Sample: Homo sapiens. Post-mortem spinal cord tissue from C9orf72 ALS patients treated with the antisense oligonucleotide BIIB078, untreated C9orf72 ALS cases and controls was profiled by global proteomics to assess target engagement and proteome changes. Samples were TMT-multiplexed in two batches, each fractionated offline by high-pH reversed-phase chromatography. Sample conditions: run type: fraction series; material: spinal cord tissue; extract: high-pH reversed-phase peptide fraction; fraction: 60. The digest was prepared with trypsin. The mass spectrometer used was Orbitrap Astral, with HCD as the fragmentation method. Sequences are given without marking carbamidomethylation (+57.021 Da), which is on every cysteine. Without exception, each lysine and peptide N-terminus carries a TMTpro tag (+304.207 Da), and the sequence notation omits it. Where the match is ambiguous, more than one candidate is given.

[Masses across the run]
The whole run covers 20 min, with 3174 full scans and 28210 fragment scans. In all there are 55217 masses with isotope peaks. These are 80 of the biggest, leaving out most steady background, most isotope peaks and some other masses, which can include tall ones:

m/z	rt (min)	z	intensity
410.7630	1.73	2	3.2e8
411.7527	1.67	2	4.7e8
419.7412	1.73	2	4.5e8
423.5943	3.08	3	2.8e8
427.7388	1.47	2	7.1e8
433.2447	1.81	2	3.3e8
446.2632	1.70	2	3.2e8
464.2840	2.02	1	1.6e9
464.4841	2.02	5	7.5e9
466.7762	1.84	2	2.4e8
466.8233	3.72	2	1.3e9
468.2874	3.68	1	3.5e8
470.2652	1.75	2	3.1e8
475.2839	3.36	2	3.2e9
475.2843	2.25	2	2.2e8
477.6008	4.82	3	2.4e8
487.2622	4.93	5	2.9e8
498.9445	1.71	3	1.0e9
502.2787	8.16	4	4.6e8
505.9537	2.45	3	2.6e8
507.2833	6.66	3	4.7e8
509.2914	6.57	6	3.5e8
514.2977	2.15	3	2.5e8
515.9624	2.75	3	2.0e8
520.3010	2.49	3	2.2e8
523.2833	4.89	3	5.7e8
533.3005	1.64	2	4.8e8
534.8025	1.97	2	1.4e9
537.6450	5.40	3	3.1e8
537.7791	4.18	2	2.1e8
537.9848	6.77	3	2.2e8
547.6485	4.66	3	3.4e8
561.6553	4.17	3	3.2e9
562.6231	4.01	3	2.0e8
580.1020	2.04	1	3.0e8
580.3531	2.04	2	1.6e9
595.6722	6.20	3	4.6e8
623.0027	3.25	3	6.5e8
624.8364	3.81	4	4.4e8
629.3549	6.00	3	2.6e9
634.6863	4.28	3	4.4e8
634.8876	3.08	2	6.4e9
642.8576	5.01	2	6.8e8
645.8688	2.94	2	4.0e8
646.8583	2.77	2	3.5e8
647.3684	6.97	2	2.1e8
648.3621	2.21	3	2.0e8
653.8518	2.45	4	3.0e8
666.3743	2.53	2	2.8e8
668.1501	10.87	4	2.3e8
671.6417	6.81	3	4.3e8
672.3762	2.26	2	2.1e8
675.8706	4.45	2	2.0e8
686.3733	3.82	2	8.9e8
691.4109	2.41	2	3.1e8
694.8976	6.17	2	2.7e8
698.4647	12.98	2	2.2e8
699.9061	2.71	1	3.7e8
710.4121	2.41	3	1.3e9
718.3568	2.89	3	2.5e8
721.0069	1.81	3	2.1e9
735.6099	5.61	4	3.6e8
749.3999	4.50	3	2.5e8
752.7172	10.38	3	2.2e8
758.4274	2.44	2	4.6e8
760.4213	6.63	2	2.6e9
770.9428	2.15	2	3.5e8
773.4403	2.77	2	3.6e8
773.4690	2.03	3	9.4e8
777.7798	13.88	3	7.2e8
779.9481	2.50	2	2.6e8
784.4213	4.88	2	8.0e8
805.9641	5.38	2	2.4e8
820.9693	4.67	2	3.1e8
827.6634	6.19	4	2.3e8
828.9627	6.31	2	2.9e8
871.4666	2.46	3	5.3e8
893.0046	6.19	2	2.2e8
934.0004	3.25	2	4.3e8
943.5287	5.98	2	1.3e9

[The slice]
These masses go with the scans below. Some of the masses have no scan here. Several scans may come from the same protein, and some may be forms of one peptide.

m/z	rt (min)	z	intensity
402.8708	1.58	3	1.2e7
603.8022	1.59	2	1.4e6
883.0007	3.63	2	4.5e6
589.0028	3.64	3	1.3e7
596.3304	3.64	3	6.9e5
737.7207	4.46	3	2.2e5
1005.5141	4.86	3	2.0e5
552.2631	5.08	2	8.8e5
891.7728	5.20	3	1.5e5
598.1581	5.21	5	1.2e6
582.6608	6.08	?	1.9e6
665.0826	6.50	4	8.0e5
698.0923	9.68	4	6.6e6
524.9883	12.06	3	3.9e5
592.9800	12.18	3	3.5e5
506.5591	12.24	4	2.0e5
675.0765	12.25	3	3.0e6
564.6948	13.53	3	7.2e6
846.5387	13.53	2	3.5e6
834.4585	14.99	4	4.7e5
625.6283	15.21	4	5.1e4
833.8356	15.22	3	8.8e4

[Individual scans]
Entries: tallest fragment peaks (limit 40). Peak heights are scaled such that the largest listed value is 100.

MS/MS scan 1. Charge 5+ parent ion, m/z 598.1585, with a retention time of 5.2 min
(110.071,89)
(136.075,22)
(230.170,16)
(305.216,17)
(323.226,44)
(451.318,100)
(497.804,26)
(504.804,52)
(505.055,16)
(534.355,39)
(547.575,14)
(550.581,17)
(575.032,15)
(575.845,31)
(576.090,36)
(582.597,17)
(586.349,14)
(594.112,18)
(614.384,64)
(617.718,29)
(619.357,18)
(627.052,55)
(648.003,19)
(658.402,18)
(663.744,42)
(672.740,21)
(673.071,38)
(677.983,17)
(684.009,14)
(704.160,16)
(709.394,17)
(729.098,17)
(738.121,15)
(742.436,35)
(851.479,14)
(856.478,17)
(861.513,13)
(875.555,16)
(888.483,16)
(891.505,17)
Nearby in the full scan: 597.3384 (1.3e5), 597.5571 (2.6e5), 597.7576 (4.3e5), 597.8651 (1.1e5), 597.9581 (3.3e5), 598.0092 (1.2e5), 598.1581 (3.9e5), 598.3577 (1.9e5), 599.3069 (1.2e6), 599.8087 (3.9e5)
Peptide call: no confident match

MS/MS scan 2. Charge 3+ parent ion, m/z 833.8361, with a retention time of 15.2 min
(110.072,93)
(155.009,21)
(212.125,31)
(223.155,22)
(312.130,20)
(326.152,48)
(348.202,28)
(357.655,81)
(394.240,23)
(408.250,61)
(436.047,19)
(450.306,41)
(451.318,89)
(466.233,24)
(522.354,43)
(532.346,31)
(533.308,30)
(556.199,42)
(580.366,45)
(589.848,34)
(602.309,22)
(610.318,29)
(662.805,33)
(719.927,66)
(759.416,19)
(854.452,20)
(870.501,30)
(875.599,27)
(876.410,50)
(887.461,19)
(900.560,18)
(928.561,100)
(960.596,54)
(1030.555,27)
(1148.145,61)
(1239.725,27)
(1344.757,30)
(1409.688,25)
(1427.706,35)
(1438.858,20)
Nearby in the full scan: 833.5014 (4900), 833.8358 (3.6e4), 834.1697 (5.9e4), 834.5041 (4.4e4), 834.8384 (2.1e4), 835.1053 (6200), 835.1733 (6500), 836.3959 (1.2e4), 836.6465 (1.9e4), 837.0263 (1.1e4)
Peptide call: VQWPLHILFTPAVLEK, firm, 99%
Protein: Gamma-tubulin complex component 4 (TUBGCP4, Q9UGJ1)
Peak identities: imm. H at 110.072; internal PLH at 348.202; y1+ at 451.318; b2+ at 532.346; b6++ at 533.308; y2+ at 580.366; b7++ at 589.848; b9++ at 719.927; a5+ at 900.560; b5+ at 928.561; y6+ at 960.596; b9+ at 1438.858

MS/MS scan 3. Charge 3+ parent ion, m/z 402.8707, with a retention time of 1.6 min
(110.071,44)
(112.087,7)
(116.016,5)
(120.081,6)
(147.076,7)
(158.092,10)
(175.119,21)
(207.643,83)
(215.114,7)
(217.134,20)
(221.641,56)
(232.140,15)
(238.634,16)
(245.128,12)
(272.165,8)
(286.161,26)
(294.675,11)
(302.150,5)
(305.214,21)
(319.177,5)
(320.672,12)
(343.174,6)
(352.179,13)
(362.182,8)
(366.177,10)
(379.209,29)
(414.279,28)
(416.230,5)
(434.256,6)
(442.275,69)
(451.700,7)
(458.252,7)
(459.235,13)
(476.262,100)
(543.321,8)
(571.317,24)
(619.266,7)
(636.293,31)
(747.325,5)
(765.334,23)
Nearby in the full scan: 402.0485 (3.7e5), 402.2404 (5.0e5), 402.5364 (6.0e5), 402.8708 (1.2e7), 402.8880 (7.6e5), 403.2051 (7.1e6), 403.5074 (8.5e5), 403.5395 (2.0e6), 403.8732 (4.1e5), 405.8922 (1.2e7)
Peptide call: HECPFGR, firm, 99%
Protein: Engulfment and cell motility protein 2 (ELMO2, Q96JJ3) (or a close relative)
Peak identities: imm. H at 110.071; imm. R-NH3 at 112.087; imm. F at 120.081; y1-NH3+ at 158.092; y1+ at 175.119; y2-NH3+ at 215.114; internal PF-CO at 217.134; b1++ at 221.641; y2+ at 232.140; y4++ at 238.634; internal PF at 245.128; b2++ at 286.161; internal PFG at 302.150; intact tag at 305.214; y3-NH3+ at 362.182; b3++ at 366.177; y3+ at 379.209; a1+ at 414.279; b1+ at 442.275; y4-H2O+ at 458.252; y4-NH3+ at 459.235; y4+ at 476.262; a2+ at 543.321; b2+ at 571.317; y5-NH3+ at 619.266; y5+ at 636.293; y6-H2O+ at 747.325; y6+ at 765.334

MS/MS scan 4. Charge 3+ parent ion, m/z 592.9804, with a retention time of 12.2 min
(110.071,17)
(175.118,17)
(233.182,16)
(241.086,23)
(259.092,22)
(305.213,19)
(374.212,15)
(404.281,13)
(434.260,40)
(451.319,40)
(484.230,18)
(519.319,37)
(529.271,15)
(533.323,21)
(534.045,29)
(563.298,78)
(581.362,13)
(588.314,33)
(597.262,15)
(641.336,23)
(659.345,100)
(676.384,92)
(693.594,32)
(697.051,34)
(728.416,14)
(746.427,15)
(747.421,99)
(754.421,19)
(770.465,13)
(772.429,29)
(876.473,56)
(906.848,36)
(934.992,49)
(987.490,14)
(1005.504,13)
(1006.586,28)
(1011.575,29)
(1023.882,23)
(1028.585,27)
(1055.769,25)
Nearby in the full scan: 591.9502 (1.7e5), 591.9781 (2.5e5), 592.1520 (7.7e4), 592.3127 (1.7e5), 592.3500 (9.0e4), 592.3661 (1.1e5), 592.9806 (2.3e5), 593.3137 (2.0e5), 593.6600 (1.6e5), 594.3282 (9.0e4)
Peptide call: EELAEELASSLS[Dehydrated]GR, speculative, 30% or EELAEELASS[Dehydrated]LSGR, speculative, 30% or EELAEELAS[Dehydrated]SLSGR, speculative, 30%
Positional isomers that this scan does not fully resolve.
Protein: Myosin-11 (MYH11, P35749)
Peak identities (top candidate): y1+ at 175.118; internal EE at 259.092; intact tag at 305.213; b1+ at 434.260; b2+ at 563.298; y6+ at 588.314; y7-H2O+ at 641.336; y7+ at 659.345; b3+ at 676.384; b4+ at 747.421; y8-H2O+ at 754.421; y8+ at 772.429; b5+ at 876.473; b6-H2O+ at 987.490; b6+ at 1005.504

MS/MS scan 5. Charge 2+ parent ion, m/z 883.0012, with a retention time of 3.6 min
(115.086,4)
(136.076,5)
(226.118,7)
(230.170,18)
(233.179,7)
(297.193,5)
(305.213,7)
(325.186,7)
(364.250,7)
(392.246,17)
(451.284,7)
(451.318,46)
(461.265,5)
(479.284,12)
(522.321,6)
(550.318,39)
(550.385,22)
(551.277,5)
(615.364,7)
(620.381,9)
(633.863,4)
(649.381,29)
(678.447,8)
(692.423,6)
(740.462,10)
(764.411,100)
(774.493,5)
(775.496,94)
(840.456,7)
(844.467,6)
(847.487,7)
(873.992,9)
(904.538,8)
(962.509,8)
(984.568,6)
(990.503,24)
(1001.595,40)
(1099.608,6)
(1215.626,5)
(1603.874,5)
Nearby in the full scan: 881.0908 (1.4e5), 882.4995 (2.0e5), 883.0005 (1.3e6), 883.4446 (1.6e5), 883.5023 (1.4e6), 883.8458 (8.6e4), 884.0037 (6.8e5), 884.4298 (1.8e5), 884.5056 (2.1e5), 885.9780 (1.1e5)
Peptide call: SSAVDPEPQVK, firm, 99%
Protein: Heterochromatin protein 1-binding protein 3 (HP1BP3, Q5SSJ5)
Peak identities: internal PQ at 226.118; intact tag at 305.213; internal PQV at 325.186; a1+ at 364.250; b1+ at 392.246; a2+ at 451.284; y1+ at 451.318; b2-H2O+ at 461.265; b2+ at 479.284; a3+ at 522.321; b3+ at 550.318; y2+ at 550.385; b4+ at 649.381; y3+ at 678.447; b5+ at 764.411; y4+ at 775.496; p-H2O++ at 873.992; y5+ at 904.538; a7+ at 962.509; y6-NH3+ at 984.568; b7+ at 990.503; y6+ at 1001.595; y7-NH3+ at 1099.608; b9+ at 1215.626

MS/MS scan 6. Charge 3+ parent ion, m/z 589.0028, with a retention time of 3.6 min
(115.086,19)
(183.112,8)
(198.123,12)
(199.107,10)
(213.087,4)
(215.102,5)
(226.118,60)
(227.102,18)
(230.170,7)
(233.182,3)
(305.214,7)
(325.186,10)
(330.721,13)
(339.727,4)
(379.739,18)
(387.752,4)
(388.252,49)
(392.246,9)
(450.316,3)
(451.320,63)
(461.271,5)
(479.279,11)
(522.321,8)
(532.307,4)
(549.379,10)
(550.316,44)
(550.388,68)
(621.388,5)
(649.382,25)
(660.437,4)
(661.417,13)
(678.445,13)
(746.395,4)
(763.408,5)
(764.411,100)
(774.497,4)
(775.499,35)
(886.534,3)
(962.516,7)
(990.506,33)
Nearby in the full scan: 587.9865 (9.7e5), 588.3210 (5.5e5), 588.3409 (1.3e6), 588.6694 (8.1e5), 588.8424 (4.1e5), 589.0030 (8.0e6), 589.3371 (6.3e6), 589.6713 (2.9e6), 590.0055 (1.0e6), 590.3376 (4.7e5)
Same neutral mass as scan 5, in a different charge state and at about the same time. Recurring here: that scan's b3+, b4+, b5+, b7+, y1+, y2+, y3+ and y4+.
Peptide call: SSAVDPEPQVK, firm, 99%
Protein: Heterochromatin protein 1-binding protein 3 (HP1BP3, Q5SSJ5)
Peak identities: internal PQ-CO at 198.123; internal PE-CO at 199.107; internal DP at 213.087; internal VD at 215.102; internal PQ at 226.118; internal PE at 227.102; intact tag at 305.214; internal PQV at 325.186; y3++ at 339.727; y4-NH3++ at 379.739; y4++ at 388.252; b1+ at 392.246; y1+ at 451.320; b2-H2O+ at 461.271; b2+ at 479.279; a3+ at 522.321; b3-H2O+ at 532.307; b3+ at 550.316; y2+ at 550.388; a4+ at 621.388; b4+ at 649.382; y3-H2O+ at 660.437; y3-NH3+ at 661.417; y3+ at 678.445; b5-H2O+ at 746.395; b5+ at 764.411; y4+ at 775.499; y5-H2O+ at 886.534; a7+ at 962.516; b7+ at 990.506

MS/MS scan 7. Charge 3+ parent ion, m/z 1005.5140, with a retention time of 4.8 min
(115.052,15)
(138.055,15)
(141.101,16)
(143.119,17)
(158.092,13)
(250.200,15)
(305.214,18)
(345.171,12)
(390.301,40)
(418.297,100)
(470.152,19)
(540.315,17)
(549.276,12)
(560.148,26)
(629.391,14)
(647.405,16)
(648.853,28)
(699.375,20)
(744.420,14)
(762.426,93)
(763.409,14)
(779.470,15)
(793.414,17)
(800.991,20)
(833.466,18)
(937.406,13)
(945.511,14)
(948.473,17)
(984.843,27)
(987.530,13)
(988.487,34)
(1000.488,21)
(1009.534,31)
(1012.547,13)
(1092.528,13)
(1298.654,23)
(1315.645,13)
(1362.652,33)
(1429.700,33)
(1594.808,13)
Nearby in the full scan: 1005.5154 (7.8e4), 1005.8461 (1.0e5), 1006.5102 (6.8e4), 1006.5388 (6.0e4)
Peptide call: NNDKTDTGMPATGSAGTQEELLR, tentative, 60%
Protein: [F-actin]-monooxygenase MICAL1 (MICAL1, Q8TDZ2), if the peptide is right
Peak identities: y1-NH3+ at 158.092; intact tag at 305.214; b6++ at 648.853; b7++ at 699.375; b9++ at 793.414; y8+ at 945.511; y22++ at 1298.654; y13-NH3+ at 1315.645; y14+ at 1429.700

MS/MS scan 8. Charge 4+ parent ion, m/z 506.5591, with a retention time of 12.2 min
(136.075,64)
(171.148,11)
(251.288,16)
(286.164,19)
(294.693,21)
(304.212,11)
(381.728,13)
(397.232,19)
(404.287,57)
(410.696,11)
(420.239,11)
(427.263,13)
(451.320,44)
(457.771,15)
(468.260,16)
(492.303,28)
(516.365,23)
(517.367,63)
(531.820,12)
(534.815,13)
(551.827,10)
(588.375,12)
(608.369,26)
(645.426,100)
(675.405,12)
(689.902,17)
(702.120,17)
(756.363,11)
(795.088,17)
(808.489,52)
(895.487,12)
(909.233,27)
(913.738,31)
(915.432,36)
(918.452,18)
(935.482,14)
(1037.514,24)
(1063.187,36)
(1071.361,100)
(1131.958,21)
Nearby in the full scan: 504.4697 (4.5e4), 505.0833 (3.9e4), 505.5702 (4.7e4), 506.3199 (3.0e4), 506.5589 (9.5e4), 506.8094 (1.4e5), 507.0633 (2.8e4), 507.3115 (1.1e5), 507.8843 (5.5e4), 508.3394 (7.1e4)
Peptide call: VIQYLAVVASSHK, firm, 99%
Protein: Myosin-11 (MYH11, P35749)
Peak identities: imm. Y at 136.075; y2++ at 294.693; y4++ at 381.728; b1+ at 404.287; y1+ at 451.320; y6-H2O++ at 457.771; b2+ at 517.367; y8++ at 551.827; y2+ at 588.375; y9++ at 608.369; b3+ at 645.426; y3+ at 675.405; y10++ at 689.902; b4+ at 808.489

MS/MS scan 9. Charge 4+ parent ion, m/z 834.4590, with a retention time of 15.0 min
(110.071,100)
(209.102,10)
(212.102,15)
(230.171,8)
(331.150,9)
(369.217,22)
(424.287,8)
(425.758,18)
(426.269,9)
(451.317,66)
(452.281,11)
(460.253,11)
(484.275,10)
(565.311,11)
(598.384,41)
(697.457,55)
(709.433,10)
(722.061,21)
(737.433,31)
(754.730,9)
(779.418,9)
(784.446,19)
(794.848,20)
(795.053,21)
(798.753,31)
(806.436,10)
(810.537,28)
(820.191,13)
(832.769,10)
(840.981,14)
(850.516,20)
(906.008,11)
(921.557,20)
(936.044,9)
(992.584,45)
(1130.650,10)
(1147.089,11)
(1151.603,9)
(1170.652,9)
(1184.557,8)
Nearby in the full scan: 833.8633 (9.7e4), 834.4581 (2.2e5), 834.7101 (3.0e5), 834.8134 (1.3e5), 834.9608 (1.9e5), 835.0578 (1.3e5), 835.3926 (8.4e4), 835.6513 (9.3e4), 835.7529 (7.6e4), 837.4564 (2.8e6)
Peptide call: FWVLAAHPNLNLFAAGHDGGMIVFK with an M+1 precursor, firm, 99%
Protein: Coatomer subunit alpha (COPA, P53621)
Peak identities: imm. H at 110.071; internal AH at 209.102; internal PN at 212.102; a1+ at 424.287; y1+ at 451.317; b1+ at 452.281; y2+ at 598.384; y3+ at 697.457; a3+ at 709.433; b17+++ at 722.061; b3+ at 737.433; b19+++ at 779.418; b11++ at 784.446; y4+ at 810.537; b12++ at 840.981; b4+ at 850.516; b13-NH3++ at 906.008; b5+ at 921.557; b6+ at 992.584; y8+ at 1170.652

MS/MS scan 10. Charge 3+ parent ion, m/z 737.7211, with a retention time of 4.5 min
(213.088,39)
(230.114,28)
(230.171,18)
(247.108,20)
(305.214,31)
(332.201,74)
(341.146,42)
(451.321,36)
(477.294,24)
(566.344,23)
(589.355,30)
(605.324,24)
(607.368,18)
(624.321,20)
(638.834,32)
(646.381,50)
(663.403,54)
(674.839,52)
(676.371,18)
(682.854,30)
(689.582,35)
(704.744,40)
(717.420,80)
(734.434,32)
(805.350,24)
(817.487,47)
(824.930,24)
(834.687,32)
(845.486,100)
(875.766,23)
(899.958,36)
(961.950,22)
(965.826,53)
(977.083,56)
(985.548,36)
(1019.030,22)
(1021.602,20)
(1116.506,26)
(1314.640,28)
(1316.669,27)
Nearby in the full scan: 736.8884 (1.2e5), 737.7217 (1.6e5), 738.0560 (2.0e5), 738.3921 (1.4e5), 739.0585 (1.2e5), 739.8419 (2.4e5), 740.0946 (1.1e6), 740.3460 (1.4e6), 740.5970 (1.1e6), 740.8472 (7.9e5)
Peptide call: LNNAQPDQYEAPDK, firm, 99%
Protein: Transportin-1 (TNPO1, Q92973)
Peak identities: intact tag at 305.214; y3++ at 332.201; internal QPD at 341.146; y1+ at 451.321; y2+ at 566.344; b3+ at 646.381; y3+ at 663.403; y9-H2O++ at 674.839; b4+ at 717.420; y4+ at 734.434; a5+ at 817.487; b5+ at 845.486

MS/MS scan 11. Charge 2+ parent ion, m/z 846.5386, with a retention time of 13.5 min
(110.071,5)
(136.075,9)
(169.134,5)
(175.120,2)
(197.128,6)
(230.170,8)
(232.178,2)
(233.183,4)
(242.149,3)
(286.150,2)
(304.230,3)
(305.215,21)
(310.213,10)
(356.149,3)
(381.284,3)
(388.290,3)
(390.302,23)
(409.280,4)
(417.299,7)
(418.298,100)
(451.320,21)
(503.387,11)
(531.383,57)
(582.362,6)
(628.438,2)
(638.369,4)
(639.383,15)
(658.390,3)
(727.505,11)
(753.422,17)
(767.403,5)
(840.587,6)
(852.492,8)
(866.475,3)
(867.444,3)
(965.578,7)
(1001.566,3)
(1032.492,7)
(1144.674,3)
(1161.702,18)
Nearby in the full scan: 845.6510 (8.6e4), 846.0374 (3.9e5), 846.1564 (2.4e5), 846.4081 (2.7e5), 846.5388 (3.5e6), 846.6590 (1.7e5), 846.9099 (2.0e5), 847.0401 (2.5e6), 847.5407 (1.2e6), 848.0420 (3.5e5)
Peptide call: LIPVLVNGMK, firm, 99%
Protein: Transportin-1 (TNPO1, Q92973)
Peak identities: internal PV-CO at 169.134; internal PV at 197.128; intact tag at 305.215; internal IPV at 310.213; a1+ at 390.302; internal PVLV at 409.280; b1+ at 418.298; y1+ at 451.320; a2+ at 503.387; b2+ at 531.383; y2+ at 582.362; b3+ at 628.438; y3+ at 639.383; b4+ at 727.505; y4+ at 753.422; b5+ at 840.587; y5+ at 852.492; y6+ at 965.578; y8-NH3+ at 1144.674; y8+ at 1161.702

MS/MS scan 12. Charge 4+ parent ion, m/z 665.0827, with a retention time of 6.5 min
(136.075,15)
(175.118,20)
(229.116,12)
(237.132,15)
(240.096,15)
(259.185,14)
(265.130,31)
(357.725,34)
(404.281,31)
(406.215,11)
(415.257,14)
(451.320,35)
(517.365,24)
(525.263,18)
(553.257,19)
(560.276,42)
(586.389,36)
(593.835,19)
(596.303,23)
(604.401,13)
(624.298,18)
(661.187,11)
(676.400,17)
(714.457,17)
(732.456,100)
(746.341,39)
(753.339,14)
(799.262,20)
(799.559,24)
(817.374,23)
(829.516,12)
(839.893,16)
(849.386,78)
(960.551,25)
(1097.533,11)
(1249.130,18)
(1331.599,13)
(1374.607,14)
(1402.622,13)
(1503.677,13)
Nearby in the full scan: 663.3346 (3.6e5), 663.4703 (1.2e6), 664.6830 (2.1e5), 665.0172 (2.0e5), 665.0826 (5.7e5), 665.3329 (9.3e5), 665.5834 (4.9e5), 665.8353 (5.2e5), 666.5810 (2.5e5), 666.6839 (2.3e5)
Peptide call: VLSQPMPPTAGEAEQAADQQER, firm, 99%
Protein: Hsp70-binding protein 1 (HSPBP1, Q9NZL4)
Peak identities: y1+ at 175.118; b1+ at 404.281; b2+ at 517.365; internal PPTAGE at 553.257; y4+ at 560.276; b3-H2O+ at 586.389; b3+ at 604.401; b4-H2O+ at 714.457; b4+ at 732.456; y6+ at 746.341; y7+ at 817.374; b5+ at 829.516; y16++ at 849.386; b6+ at 960.551; y12+ at 1331.599; y13+ at 1402.622; y14+ at 1503.677

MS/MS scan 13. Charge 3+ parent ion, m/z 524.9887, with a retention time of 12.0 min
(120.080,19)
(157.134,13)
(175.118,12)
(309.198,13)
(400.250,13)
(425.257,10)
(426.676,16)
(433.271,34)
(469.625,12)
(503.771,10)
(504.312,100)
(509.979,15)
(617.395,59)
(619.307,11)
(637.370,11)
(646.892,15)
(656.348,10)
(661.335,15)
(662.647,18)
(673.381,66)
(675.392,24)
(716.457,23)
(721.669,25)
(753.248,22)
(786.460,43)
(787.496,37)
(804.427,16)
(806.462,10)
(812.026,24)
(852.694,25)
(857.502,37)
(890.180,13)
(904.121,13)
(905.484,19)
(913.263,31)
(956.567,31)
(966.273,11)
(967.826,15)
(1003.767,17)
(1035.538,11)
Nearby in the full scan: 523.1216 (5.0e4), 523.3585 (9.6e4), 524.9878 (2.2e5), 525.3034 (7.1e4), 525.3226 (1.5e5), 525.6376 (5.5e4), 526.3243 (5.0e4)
Peptide call: QALVAIFTHLR, firm, 99%
Protein: Cytoplasmic dynein 1 heavy chain 1 (DYNC1H1, Q14204)
Peak identities: imm. F at 120.080; y1+ at 175.118; y3+ at 425.257; b1+ at 433.271; b2+ at 504.312; b3+ at 617.395; y5-NH3+ at 656.348; y5+ at 673.381; b4+ at 716.457; y6+ at 786.460; b5+ at 787.496; y7+ at 857.502; y8+ at 956.567

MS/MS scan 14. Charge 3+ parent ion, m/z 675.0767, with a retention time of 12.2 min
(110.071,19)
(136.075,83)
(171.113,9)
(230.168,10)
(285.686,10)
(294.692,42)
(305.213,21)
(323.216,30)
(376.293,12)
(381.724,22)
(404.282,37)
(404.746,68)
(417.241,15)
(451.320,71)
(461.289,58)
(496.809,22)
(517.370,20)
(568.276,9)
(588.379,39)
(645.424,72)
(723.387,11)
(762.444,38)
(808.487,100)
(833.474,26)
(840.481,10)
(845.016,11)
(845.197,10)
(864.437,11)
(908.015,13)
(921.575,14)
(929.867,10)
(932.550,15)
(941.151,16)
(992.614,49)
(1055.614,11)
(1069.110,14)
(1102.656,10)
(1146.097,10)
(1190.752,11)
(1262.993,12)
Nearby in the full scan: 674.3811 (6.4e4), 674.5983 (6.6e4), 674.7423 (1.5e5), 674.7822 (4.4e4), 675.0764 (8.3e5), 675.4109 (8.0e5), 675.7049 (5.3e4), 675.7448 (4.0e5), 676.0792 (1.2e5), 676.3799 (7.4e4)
Same neutral mass as scan 8, in a different charge state and at about the same time. The peaks in common include scan 8's b1+, b2+, b3+, b4+, y1+, y2+, y2++ and y4++.
Peptide call: VIQYLAVVASSHK, firm, 99%
Protein: Myosin-11 (MYH11, P35749)
Peak identities: imm. H at 110.071; imm. Y at 136.075; internal AV at 171.113; y2++ at 294.692; intact tag at 305.213; a1+ at 376.293; y4++ at 381.724; b1+ at 404.282; y5++ at 417.241; y1+ at 451.320; b2+ at 517.370; y2+ at 588.379; b3+ at 645.424; y4+ at 762.444; b4+ at 808.487; y5+ at 833.474; b5+ at 921.575; y6+ at 932.550; b6+ at 992.614; y8+ at 1102.656; b8+ at 1190.752

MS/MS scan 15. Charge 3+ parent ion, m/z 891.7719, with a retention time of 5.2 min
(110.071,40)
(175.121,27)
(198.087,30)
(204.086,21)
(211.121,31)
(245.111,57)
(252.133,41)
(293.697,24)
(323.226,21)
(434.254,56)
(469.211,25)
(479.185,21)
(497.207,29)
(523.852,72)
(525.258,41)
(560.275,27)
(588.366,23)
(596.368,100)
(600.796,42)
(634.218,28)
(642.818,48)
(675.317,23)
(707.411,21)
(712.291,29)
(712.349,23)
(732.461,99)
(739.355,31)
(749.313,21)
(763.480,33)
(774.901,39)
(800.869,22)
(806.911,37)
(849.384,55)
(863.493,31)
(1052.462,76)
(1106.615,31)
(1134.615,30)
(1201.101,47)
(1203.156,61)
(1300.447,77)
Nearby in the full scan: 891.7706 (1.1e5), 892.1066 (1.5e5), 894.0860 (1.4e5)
Relative to scan 12, this peptide measures about 15.99 Da heavier. Recurring here: scan 12's b4+, y1+, y4+ and y16++.
Peptide call: VLSQPM[Oxidation]PPTAGEAEQAADQQER, good, 90%
Protein: Hsp70-binding protein 1 (HSPBP1, Q9NZL4)
Peak identities: y1+ at 175.121; y4+ at 560.275; y5+ at 675.317; b4+ at 732.461; y15++ at 800.869; y16++ at 849.384

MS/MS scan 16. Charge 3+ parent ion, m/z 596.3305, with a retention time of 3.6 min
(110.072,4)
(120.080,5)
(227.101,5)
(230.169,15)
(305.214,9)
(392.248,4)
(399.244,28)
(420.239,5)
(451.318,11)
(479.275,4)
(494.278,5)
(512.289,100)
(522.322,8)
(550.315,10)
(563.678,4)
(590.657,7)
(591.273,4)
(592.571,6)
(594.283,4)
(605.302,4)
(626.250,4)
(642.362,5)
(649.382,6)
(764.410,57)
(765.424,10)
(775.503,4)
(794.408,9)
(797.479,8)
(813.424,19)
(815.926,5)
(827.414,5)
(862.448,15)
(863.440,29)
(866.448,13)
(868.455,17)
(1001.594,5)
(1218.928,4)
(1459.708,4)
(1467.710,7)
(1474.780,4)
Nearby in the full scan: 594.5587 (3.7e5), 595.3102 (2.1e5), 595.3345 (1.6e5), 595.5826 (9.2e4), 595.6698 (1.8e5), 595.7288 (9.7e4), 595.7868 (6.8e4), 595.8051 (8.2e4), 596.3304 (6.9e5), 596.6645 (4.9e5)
Compared with scan 5, this peptide measures about 21.98 Da heavier. Shared peaks include scan 5's b1+, b2+, b3+, b4+, b5+, y1+ and y4+.
Peptide call: SSAVDPEPQVK plus a sodium ion in place of a proton (+21.982 Da), site not determined, good, 90%
Protein: Heterochromatin protein 1-binding protein 3 (HP1BP3, Q5SSJ5)
Peak identities: intact tag at 305.214; b1+ at 392.248; y1+ at 451.318; b2+ at 479.275; y6++ at 512.289; a3+ at 522.322; b3+ at 550.315; p-NH3+++ at 590.657; b4+ at 649.382; b5+ at 764.410; y4+ at 775.503

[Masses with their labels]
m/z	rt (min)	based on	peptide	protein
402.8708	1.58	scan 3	HECPFGR	ELMO2 (or a close relative)
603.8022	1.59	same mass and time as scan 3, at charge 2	HECPFGR	ELMO2 (or a close relative)
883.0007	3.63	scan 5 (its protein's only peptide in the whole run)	SSAVDPEPQVK	HP1BP3 (rests on one peptide)
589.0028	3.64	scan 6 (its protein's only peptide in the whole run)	SSAVDPEPQVK	HP1BP3 (rests on one peptide)
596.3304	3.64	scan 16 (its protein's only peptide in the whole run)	SSAVDPEPQVK with a sodium ion in place of a proton (+21.982 Da) (unlocalised)	HP1BP3 (rests on one peptide)
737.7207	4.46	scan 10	LNNAQPDQYEAPDK	TNPO1
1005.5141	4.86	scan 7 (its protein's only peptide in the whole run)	NNDKTDTGMPATGSAGTQEELLR (uncertain)	MICAL1, if the peptide is right (rests on one peptide)
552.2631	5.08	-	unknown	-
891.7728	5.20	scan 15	VLSQPM[Oxidation]PPTAGEAEQAADQQER	HSPBP1
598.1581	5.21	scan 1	unknown	-
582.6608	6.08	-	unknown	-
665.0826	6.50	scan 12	VLSQPMPPTAGEAEQAADQQER	HSPBP1
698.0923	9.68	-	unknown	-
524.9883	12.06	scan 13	QALVAIFTHLR	DYNC1H1
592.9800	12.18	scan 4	EELAEELASSLS[Dehydrated]GR (site uncertain)	MYH11
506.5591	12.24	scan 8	VIQYLAVVASSHK	MYH11
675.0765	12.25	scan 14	VIQYLAVVASSHK	MYH11
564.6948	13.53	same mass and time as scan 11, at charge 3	LIPVLVNGMK	TNPO1
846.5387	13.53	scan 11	LIPVLVNGMK	TNPO1
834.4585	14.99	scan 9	FWVLAAHPNLNLFAAGHDGGMIVFK with an M+1 precursor	COPA
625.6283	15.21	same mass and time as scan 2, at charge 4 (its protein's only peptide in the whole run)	VQWPLHILFTPAVLEK	TUBGCP4 (rests on one peptide)
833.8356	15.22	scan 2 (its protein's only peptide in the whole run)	VQWPLHILFTPAVLEK	TUBGCP4 (rests on one peptide)

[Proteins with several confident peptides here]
- Scans 4, 8 and 14: 2 peptides of Myosin-11 (MYH11, P35749). These scans cover residues 191-203 and 1711-1724 of its 1972 residues.
- Scans 10 and 11: 2 peptides of Transportin-1 (TNPO1, Q92973). These scans cover residues 308-317 and 633-646 of its 898 residues.